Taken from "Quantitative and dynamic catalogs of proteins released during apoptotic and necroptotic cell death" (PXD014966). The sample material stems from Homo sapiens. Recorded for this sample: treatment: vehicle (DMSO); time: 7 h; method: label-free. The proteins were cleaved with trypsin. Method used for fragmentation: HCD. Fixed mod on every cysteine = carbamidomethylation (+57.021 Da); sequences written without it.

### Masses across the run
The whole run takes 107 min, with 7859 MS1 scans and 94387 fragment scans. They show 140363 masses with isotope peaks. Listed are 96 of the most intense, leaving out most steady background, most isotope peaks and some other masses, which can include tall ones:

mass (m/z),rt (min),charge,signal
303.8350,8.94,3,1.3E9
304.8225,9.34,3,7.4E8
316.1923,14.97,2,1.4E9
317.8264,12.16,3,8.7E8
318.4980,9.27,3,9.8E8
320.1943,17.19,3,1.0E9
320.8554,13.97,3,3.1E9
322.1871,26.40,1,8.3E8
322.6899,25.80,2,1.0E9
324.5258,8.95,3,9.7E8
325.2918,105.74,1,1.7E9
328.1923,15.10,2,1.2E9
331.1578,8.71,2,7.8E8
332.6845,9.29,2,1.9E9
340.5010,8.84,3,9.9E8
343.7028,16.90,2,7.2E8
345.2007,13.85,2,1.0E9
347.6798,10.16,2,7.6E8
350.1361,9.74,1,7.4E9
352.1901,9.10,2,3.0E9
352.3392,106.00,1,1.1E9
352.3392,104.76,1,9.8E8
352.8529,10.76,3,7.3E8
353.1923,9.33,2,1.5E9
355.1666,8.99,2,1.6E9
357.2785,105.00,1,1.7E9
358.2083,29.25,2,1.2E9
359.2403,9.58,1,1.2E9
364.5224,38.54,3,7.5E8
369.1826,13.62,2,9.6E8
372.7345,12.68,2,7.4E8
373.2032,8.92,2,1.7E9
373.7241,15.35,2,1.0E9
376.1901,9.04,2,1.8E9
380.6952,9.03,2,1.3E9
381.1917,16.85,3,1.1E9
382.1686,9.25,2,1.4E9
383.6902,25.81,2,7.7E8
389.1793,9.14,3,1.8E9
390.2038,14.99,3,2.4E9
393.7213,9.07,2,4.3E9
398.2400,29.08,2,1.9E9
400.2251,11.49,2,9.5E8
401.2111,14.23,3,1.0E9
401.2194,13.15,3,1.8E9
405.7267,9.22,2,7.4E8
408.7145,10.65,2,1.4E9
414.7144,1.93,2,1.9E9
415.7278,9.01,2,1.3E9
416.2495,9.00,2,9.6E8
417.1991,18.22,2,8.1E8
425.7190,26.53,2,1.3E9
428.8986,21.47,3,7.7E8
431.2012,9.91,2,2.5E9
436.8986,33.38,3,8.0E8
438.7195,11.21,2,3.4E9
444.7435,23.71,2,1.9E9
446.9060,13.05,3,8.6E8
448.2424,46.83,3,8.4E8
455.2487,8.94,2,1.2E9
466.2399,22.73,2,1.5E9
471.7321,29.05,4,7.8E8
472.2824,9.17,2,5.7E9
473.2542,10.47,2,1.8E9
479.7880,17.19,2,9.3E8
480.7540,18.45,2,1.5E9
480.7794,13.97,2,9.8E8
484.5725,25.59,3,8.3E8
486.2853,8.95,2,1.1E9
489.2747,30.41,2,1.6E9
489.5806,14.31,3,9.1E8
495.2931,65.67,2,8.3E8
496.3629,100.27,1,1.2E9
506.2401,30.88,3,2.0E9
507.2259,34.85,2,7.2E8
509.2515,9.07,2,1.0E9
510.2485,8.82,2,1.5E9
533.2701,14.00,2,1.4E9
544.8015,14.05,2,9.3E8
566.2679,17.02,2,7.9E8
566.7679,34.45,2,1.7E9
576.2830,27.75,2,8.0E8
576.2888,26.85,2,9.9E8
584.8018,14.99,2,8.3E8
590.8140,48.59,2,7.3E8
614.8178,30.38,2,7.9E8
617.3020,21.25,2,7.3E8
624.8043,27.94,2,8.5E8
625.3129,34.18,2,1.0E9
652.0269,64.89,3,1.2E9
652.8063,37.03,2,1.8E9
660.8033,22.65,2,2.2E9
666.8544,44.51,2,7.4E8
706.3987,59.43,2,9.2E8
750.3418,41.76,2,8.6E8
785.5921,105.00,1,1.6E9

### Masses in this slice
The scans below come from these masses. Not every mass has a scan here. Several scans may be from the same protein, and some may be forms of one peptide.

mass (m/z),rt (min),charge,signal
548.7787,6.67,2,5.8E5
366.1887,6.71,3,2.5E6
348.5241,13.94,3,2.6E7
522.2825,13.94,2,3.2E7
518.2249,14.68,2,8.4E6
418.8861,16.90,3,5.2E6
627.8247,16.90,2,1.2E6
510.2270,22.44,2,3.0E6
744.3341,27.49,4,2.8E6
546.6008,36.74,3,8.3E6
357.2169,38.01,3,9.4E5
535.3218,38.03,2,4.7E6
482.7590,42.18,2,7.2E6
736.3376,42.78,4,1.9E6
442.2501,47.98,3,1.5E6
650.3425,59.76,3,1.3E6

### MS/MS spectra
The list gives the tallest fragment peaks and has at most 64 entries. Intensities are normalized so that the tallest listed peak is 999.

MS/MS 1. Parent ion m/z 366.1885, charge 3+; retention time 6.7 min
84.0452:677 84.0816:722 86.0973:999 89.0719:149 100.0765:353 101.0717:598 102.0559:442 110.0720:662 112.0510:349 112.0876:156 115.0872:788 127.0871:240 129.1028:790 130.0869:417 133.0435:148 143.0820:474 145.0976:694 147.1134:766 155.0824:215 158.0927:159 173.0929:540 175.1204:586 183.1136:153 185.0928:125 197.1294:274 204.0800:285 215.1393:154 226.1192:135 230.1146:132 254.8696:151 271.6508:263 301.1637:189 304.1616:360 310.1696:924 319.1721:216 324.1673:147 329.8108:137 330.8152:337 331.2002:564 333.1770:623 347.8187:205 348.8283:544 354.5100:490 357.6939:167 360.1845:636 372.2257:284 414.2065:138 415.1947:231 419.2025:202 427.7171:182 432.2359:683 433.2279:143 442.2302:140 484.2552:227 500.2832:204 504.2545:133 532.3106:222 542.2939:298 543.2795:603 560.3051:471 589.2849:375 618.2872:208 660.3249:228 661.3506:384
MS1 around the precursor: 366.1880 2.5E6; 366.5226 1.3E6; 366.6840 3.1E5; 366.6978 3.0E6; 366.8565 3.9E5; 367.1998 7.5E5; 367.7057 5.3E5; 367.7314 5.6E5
Fragment assignments: 84.0452 -> immonium E-H2O, 86.0973 -> immonium L/I, 101.0717 -> immonium Q, 102.0559 -> a1, 110.0720 -> immonium H, 112.0876 -> immonium R-NH3, 158.0927 -> y1-NH3, 175.1204 -> y1, 215.1393 -> a2, 304.1616 -> y2, 324.1673 -> b5-H2O++, 333.1770 -> b5++, 360.1845 -> prec-H2O+++, 414.2065 -> y3-H2O, 415.1947 -> y3-NH3, 419.2025 -> y6-NH3++, 427.7171 -> y6++, 484.2552 -> y7++
Ranking:
- ELREHQER | near certain, 98%
From: Nucleoprotein TPR (TPR, P12270)

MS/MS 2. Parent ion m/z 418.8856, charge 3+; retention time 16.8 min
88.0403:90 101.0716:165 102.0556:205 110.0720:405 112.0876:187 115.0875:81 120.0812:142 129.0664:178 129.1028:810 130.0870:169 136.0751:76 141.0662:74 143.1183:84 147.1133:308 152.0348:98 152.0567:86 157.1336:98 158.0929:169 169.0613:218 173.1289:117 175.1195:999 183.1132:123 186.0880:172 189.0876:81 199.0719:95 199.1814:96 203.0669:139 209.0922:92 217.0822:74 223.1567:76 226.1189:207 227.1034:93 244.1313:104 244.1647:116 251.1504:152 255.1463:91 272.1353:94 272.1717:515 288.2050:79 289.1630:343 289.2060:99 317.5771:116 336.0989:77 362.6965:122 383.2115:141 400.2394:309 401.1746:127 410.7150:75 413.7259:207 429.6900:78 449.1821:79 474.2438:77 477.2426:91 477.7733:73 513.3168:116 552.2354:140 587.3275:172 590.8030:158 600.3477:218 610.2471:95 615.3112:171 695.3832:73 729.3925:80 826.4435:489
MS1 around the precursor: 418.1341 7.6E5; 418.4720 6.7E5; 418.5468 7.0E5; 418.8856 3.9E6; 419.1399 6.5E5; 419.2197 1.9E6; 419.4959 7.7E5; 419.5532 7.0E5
Fragment assignments: 88.0403 -> immonium D, 101.0716 -> immonium Q, 102.0556 -> immonium E, 112.0876 -> immonium R-NH3, 158.0929 -> a2, 169.0613 -> b2-NH3, 175.1195 -> y1, 186.0880 -> b2, 255.1463 -> y2-NH3, 272.1717 -> y2, 413.7259 -> y7++, 477.7733 -> y8++, 513.3168 -> y4, 590.8030 -> y10-NH3++, 600.3477 -> y5, 729.3925 -> y6, 826.4435 -> y7
Ranking:
- GQDKPESLQPR | near certain, 99%
From: Type II inositol 1,4,5-trisphosphate 5-phosphatase (INPP5B, P32019)

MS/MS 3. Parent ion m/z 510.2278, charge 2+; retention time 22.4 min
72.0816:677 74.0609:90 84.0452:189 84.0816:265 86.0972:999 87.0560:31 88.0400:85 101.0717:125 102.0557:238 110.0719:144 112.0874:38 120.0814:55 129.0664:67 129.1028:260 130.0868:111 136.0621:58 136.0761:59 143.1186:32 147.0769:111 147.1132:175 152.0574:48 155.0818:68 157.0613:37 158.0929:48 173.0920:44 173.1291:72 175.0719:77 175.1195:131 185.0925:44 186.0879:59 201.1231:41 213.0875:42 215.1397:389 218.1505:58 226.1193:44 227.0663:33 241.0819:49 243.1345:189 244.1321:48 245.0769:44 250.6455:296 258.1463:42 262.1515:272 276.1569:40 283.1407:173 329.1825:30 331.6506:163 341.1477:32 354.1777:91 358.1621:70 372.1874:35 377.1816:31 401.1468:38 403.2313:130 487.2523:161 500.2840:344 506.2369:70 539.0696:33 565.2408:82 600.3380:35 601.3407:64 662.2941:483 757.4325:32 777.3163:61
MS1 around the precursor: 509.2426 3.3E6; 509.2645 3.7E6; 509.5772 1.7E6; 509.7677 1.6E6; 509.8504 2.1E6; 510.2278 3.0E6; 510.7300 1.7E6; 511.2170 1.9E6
Fragment assignments: 84.0452 -> immonium E-H2O, 86.0972 -> immonium L/I, 88.0400 -> immonium D, 102.0557 -> immonium E, 112.0874 -> immonium R-NH3, 158.0929 -> y1-NH3, 175.1195 -> y1, 215.1397 -> a2, 243.1345 -> b2, 262.1515 -> y2, 331.6506 -> y6++, 358.1621 -> b3, 377.1816 -> y3, 401.1468 -> int. DPGM, 565.2408 -> y5, 662.2941 -> y6, 777.3163 -> y7
Ranking:
- LEDPGMDSR | near certain, 99%
From: Ras-related protein Rab-44 (RAB44, Q7Z6P3)

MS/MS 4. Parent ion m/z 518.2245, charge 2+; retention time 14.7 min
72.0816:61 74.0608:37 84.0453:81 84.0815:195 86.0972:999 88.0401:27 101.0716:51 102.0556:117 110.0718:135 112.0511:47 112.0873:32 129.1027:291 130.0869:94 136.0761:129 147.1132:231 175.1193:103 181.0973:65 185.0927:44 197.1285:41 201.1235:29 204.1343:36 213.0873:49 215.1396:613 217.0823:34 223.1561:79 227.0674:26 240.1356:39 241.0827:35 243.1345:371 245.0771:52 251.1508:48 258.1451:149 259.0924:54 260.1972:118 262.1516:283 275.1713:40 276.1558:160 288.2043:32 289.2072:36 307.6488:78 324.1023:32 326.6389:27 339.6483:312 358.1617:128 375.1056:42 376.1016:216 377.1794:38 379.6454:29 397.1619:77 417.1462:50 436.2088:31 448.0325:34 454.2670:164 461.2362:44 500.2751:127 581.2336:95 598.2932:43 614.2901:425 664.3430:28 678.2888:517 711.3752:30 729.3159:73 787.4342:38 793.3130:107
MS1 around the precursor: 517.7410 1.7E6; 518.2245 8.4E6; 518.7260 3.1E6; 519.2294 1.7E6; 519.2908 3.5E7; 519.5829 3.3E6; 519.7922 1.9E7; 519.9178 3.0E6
Relative to scan 3, this peptide measures about 15.99 Da heavier. Shared peaks include that scan's b2, b3, y1, y2 and y3. Moved by the same mass, divided by the ion's charge: scan 3's y5 to 581.2336, y6 to 678.2888, y6++ to 339.6483, y7 to 793.3130.
Fragment assignments: 84.0453 -> immonium E-H2O, 86.0972 -> immonium L/I, 88.0401 -> immonium D, 102.0556 -> immonium E, 112.0873 -> immonium R-NH3, 175.1193 -> y1, 185.0927 -> int. DP-CO, 213.0873 -> int. DP, 215.1396 -> a2, 217.0823 -> int. ED-CO, 227.0674 -> int. ED-H2O, 243.1345 -> b2, 245.0771 -> int. ED, 262.1516 -> y2, 307.6488 -> y6-CH4SO++, 339.6483 -> y6++, 358.1617 -> b3, 377.1794 -> y3, 397.1619 -> y7++, 417.1462 -> int. DPGM[Oxidation], 581.2336 -> y5, 614.2901 -> y6-CH4SO, 678.2888 -> y6, 729.3159 -> y7-CH4SO, 793.3130 -> y7
Ranking:
- LEDPGM[Oxidation]DSR | near certain, 99%
From: Ras-related protein Rab-44 (RAB44, Q7Z6P3)

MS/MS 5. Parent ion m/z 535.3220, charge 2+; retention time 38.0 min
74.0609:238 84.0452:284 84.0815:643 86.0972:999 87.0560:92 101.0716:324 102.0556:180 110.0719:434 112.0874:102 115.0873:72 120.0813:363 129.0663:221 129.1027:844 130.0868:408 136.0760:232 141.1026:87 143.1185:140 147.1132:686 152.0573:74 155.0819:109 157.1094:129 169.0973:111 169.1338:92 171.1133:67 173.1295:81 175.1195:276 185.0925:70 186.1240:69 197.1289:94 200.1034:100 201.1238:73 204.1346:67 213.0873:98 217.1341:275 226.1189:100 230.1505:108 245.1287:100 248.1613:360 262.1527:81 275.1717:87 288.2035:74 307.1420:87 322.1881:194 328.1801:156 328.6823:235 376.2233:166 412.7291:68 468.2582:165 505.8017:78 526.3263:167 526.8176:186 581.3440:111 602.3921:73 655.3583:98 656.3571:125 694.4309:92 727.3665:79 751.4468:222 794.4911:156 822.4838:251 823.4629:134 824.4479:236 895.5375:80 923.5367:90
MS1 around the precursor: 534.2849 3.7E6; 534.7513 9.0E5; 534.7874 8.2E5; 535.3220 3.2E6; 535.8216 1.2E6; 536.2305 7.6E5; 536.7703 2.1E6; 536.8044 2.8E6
Fragment assignments: 74.0609 -> immonium T, 84.0815 -> immonium K-NH3, 86.0972 -> immonium L/I, 112.0874 -> immonium R-NH3, 129.1027 -> y1-H2O, 130.0868 -> y1-NH3, 147.1132 -> y1, 230.1505 -> y2-H2O, 248.1613 -> y2, 376.2233 -> y4, 468.2582 -> b4, 526.3263 -> prec-H2O++, 526.8176 -> prec-NH3++, 581.3440 -> b5, 602.3921 -> y6, 694.4309 -> b6, 751.4468 -> b7, 794.4911 -> a8, 822.4838 -> b8, 895.5375 -> y9-H2O, 923.5367 -> b9
Ranking:
- RPVDLLGATK | near certain, 99%
From: Protein DOP1B (DOP1B, Q9Y3R5)

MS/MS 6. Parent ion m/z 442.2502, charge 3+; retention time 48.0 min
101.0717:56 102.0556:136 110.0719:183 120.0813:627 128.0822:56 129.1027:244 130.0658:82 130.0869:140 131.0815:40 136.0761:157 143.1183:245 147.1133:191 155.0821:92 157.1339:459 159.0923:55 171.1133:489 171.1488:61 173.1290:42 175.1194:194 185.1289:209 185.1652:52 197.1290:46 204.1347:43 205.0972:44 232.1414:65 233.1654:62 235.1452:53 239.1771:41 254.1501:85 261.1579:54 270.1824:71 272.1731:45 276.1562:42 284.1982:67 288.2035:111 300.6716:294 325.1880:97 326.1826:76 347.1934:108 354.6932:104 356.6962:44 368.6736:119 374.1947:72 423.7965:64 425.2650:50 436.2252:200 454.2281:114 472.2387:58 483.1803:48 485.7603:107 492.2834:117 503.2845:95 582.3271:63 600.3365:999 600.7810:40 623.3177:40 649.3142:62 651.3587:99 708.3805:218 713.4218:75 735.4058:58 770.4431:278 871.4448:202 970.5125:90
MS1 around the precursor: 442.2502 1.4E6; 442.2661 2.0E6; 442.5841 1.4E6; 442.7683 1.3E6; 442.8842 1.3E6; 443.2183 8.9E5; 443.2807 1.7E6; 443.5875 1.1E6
Fragment assignments: 102.0556 -> immonium E, 110.0719 -> immonium H, 136.0761 -> immonium Y, 157.1339 -> a2, 175.1194 -> y1, 185.1289 -> b2, 270.1824 -> int. AVV, 288.2035 -> y2, 326.1826 -> y5++, 354.6932 -> y6++, 436.2252 -> y7++, 485.7603 -> y8++, 651.3587 -> y5, 708.3805 -> y6, 871.4448 -> y7, 970.5125 -> y8
Ranking:
- ALAVVYGPHEIR | near certain, 98%
From: Exosome complex component RRP41 (EXOSC4, Q9NPD3)
Probably mixed in: IGLPGVAEK/2 at m/z 442.27, with 147.1133 -> y1, 171.1133 -> b2, 276.1562 -> y2, 284.1982 -> b3, 347.1934 -> y3, 503.2845 -> y5, 600.3365 -> y6, 713.4218 -> y7, 770.4431 -> y8

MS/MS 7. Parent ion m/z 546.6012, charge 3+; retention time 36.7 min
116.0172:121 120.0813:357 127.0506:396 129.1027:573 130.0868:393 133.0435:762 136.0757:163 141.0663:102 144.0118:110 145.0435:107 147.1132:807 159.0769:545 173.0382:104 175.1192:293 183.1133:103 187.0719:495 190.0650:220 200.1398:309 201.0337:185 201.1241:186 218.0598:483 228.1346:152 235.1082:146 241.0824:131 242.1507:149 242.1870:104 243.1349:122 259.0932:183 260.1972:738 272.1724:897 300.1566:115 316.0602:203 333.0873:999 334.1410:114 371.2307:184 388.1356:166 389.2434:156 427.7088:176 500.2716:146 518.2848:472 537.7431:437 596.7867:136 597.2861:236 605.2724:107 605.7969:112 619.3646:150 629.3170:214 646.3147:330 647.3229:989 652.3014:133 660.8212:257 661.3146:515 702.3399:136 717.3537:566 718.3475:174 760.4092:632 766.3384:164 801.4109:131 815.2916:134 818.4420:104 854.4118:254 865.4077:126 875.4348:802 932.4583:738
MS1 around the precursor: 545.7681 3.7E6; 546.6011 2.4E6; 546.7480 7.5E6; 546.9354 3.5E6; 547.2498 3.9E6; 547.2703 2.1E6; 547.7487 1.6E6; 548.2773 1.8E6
Fragment assignments: 159.0769 -> a2, 175.1192 -> y1, 187.0719 -> b2, 272.1724 -> y2, 300.1566 -> b3, 427.7088 -> y8++, 596.7867 -> y11-H2O++, 597.2861 -> y11-NH3++, 605.7969 -> y11++, 646.3147 -> y6, 660.8212 -> y12-H2O++, 661.3146 -> y12-NH3++, 717.3537 -> y7, 854.4118 -> y8
Ranking:
- DALQQDLHATGSEPR | near certain, 99%
From: Ras-related protein Rab-44 (RAB44, Q7Z6P3)
Probably mixed in: CGDLEEELK/2 at m/z 546.75, with 147.1132 -> y1, 218.0598 -> b2, 260.1972 -> y2, 333.0873 -> b3, 518.2848 -> y4, 647.3229 -> y5, 760.4092 -> y6, 875.4348 -> y7, 932.4583 -> y8

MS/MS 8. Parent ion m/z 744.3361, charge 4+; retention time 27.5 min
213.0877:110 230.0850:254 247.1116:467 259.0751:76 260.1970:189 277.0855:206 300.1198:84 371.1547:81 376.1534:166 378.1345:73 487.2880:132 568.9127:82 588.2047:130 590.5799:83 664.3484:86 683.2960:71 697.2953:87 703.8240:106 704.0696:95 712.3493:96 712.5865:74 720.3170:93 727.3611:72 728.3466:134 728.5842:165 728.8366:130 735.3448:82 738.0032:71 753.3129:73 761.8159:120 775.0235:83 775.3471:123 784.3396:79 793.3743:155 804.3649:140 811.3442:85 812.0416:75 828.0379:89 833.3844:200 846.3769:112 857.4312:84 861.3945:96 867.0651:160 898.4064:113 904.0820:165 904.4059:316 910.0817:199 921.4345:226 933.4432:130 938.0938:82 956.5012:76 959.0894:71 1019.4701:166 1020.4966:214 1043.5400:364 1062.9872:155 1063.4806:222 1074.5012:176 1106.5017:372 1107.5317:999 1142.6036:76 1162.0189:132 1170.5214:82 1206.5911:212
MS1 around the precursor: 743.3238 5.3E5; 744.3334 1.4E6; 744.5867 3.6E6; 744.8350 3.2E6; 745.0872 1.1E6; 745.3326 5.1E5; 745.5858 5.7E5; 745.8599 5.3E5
Fragment assignments: 247.1116 -> b2, 259.0751 -> int. M[Oxidation]E-H2O, 260.1970 -> y2, 277.0855 -> int. M[Oxidation]E, 376.1534 -> b3, 378.1345 -> int. M[Oxidation]ET, 727.3611 -> y12-H2O++, 738.0032 -> y19+++, 793.3743 -> y6, 804.3649 -> y21+++, 833.3844 -> y22+++, 857.4312 -> y7-CH4SO, 867.0651 -> y23+++, 904.4059 -> y7-NH3, 910.0817 -> y24+++, 921.4345 -> y7, 933.4432 -> y15++, 956.5012 -> y8-CH4SO, 959.0894 -> y25+++, 1019.4701 -> y17++, 1020.4966 -> y8, 1043.5400 -> y9-CH4SO, 1062.9872 -> y18++, 1063.4806 -> y18++ iso1, 1074.5012 -> y19-CH4SO++, 1106.5017 -> y19++, 1107.5317 -> y9, 1142.6036 -> y10-CH4SO, 1162.0189 -> y20-NH3++, 1170.5214 -> y20++, 1206.5911 -> y10
Ranking:
- VM[Oxidation]ETSAQSSGDHQEQHVSVQEM[Oxidation]QELK | near certain, 99%
From: Nucleoprotein TPR (TPR, P12270)

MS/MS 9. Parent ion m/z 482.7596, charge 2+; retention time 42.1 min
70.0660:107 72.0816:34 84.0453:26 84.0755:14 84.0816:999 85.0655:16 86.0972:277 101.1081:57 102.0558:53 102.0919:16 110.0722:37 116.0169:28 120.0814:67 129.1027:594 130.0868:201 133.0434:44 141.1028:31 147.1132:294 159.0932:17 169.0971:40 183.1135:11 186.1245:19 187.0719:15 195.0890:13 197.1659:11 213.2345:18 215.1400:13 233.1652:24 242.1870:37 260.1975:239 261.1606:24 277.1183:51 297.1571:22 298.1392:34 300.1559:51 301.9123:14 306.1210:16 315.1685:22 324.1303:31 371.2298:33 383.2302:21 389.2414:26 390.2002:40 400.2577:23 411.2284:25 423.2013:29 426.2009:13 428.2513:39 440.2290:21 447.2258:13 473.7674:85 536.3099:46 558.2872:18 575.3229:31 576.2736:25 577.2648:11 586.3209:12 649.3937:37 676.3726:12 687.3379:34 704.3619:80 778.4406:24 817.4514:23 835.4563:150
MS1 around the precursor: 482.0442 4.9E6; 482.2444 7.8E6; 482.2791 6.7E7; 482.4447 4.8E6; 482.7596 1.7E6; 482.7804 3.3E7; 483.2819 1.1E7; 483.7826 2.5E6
Fragment assignments: 84.0453 -> immonium E-H2O, 84.0816 -> immonium K-NH3, 86.0972 -> immonium L/I, 101.1081 -> immonium K, 102.0558 -> a1, 120.0814 -> immonium F, 129.1027 -> y1-H2O, 130.0868 -> y1-NH3, 147.1132 -> y1, 215.1400 -> a2, 261.1606 -> y2, 315.1685 -> y3-NH3, 390.2002 -> b3, 558.2872 -> y5-NH3, 575.3229 -> y5, 676.3726 -> a6, 687.3379 -> b6-NH3, 704.3619 -> b6, 817.4514 -> y7-H2O, 835.4563 -> y7
Ranking:
- ELFDKANK | likely, 65%
- anything else | long shot, 35%
From: Transmembrane protein 256 (TMEM256, Q8N2U0), if the peptide is right
Probably mixed in: KGEIFELK/2 at m/z 482.28, with 186.1245 -> b2, 260.1975 -> y2, 389.2414 -> y3, 428.2513 -> b4, 536.3099 -> y4, 649.3937 -> y5, 778.4406 -> y6

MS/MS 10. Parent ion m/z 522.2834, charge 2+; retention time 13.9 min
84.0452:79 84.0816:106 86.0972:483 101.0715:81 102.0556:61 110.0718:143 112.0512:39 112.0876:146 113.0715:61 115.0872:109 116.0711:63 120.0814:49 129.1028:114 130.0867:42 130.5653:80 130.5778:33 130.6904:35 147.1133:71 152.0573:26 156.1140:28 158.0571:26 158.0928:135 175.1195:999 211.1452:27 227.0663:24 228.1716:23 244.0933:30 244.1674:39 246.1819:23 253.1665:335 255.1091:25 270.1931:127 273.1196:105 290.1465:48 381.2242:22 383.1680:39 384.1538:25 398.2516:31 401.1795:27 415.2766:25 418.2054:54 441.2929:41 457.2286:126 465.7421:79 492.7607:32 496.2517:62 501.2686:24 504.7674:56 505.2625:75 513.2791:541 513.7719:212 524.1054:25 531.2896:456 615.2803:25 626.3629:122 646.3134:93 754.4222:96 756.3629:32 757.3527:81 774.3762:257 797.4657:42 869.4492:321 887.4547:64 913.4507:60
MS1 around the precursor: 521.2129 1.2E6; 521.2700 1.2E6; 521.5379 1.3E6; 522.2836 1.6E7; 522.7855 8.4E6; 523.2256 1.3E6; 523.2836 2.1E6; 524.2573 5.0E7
Fragment assignments: 84.0452 -> immonium Q-NH3, 86.0972 -> immonium L/I, 101.0715 -> immonium Q, 112.0876 -> immonium R-NH3, 158.0928 -> y1-NH3, 175.1195 -> y1, 244.0933 -> int. QD, 253.1665 -> b2-NH3, 270.1931 -> b2, 273.1196 -> y2-NH3, 290.1465 -> y2, 381.2242 -> b3-NH3, 398.2516 -> b3, 401.1795 -> y3-NH3, 418.2054 -> y3, 457.2286 -> y7-NH3++, 465.7421 -> y7++, 496.2517 -> b4-NH3, 513.2791 -> b4, 513.7719 -> prec-NH3++, 531.2896 -> y4, 626.3629 -> b5, 646.3134 -> y5, 754.4222 -> b6, 756.3629 -> y6-H2O, 757.3527 -> y6-NH3, 774.3762 -> y6, 869.4492 -> b7, 913.4507 -> y7-NH3
Ranking:
- LRQDLQDR | near certain, 99%
From: Nucleoprotein TPR (TPR, P12270)

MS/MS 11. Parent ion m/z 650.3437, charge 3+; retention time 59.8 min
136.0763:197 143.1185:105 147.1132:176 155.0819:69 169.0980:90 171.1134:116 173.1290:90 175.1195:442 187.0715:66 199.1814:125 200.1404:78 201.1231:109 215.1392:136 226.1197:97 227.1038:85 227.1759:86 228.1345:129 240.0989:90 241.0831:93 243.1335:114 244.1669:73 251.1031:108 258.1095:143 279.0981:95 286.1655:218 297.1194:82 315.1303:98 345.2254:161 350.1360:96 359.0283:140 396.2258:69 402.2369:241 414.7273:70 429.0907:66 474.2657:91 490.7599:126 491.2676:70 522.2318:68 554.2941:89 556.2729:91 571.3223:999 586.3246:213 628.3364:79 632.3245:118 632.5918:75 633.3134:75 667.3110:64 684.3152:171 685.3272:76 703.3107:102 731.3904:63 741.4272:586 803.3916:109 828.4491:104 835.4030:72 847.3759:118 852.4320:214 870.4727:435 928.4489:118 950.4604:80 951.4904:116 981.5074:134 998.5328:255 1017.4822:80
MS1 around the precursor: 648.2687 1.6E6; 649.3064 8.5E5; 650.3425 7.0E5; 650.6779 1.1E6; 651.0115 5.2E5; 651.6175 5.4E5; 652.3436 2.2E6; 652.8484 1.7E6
Fragment assignments: 143.1185 -> int. AV-CO, 155.0819 -> int. GP, 169.0980 -> int. PA, 171.1134 -> int. AV, 175.1195 -> y1, 187.0715 -> int. EG, 200.1404 -> int. VQ-CO, 215.1392 -> a2, 226.1197 -> int. AGP, 227.1038 -> int. PE, 228.1345 -> int. VQ, 240.0989 -> int. EQ-H2O, 243.1335 -> b2, 258.1095 -> int. EQ, 286.1655 -> y5++, 297.1194 -> int. EQG-H2O, 315.1303 -> int. EQG, 345.2254 -> y3, 396.2258 -> int. PAVQ, 474.2657 -> y4, 490.7599 -> y9-H2O++, 554.2941 -> y5-NH3, 556.2729 -> b5, 571.3223 -> y5, 667.3110 -> b7-NH3, 741.4272 -> y7, 835.4030 -> b9-NH3, 852.4320 -> b9, 870.4727 -> y8, 951.4904 -> b10, 981.5074 -> y9-NH3, 998.5328 -> y9
Ranking:
- LEQGQAGPAVQEGLPEGLR | near certain, 99%
From: Ras-related protein Rab-44 (RAB44, Q7Z6P3)

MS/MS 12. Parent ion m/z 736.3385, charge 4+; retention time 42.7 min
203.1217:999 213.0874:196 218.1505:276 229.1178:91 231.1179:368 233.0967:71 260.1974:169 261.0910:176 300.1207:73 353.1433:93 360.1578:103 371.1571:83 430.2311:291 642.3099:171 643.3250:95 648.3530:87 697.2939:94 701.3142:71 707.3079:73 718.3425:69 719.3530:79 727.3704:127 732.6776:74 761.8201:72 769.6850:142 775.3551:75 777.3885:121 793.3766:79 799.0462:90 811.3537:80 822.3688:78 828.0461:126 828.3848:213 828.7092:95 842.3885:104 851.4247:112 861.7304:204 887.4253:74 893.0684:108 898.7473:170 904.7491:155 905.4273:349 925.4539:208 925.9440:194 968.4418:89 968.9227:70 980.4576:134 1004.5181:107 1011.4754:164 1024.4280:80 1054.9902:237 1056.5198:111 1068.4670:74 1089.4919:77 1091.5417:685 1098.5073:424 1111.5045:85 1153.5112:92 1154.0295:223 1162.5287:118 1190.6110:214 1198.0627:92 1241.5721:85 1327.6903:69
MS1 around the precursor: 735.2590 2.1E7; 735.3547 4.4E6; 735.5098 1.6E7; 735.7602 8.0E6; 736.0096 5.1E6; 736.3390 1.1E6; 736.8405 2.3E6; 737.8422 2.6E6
Fragment assignments: 203.1217 -> a2, 231.1179 -> b2, 233.0967 -> int. ME-CO, 260.1974 -> y2, 261.0910 -> int. ME, 360.1578 -> b3, 719.3530 -> y12-H2O++, 732.6776 -> y19+++, 775.3551 -> y20+++, 777.3885 -> y6, 799.0462 -> y21+++, 828.0461 -> y22+++, 828.3848 -> y22+++ iso1, 861.7304 -> y23+++, 887.4253 -> y7-H2O, 904.7491 -> y24+++, 905.4273 -> y7, 925.4539 -> y15++, 1004.5181 -> y8, 1011.4754 -> y17++, 1054.9902 -> y18++, 1089.4919 -> y19-H2O++, 1091.5417 -> y9, 1098.5073 -> y19++, 1153.5112 -> y20-H2O++, 1154.0295 -> y20-NH3++, 1162.5287 -> y20++, 1190.6110 -> y10, 1198.0627 -> y21++, 1241.5721 -> y22++, 1327.6903 -> y11
Ranking:
- VMETSAQSSGDHQEQHVSVQEMQELK | near certain, 99%
From: Nucleoprotein TPR (TPR, P12270)

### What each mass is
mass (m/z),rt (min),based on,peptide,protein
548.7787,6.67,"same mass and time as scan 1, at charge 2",ELREHQER,TPR
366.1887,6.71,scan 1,ELREHQER,TPR
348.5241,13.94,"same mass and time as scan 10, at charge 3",LRQDLQDR,TPR
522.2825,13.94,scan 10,LRQDLQDR,TPR
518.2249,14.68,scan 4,LEDPGM[Oxidation]DSR,RAB44
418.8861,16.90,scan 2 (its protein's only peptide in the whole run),GQDKPESLQPR,INPP5B (rests on one peptide)
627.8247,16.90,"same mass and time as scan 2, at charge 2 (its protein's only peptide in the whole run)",GQDKPESLQPR,INPP5B (rests on one peptide)
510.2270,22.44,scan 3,LEDPGMDSR,RAB44
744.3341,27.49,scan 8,VM[Oxidation]ETSAQSSGDHQEQHVSVQEM[Oxidation]QELK,TPR
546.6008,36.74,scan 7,DALQQDLHATGSEPR,RAB44
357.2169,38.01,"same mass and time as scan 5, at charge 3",RPVDLLGATK,DOP1B
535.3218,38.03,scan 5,RPVDLLGATK,DOP1B
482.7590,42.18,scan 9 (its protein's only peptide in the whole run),ELFDKANK (uncertain),"TMEM256, if the peptide is right (rests on one peptide)"
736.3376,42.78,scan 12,VMETSAQSSGDHQEQHVSVQEMQELK,TPR
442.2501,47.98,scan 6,ALAVVYGPHEIR,EXOSC4
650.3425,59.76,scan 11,LEQGQAGPAVQEGLPEGLR,RAB44

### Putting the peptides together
- Scans 1, 8, 10 and 12: 3 peptides of Nucleoprotein TPR (TPR, P12270). These scans cover residues 1455-1480, 1528-1535 and 1616-1623 of its 2363 residues.
- Scans 3, 4, 7 and 11: 3 peptides of Ras-related protein Rab-44 (RAB44, Q7Z6P3). These scans cover residues 587-601, 632-650 and 801-809 of its 1021 residues.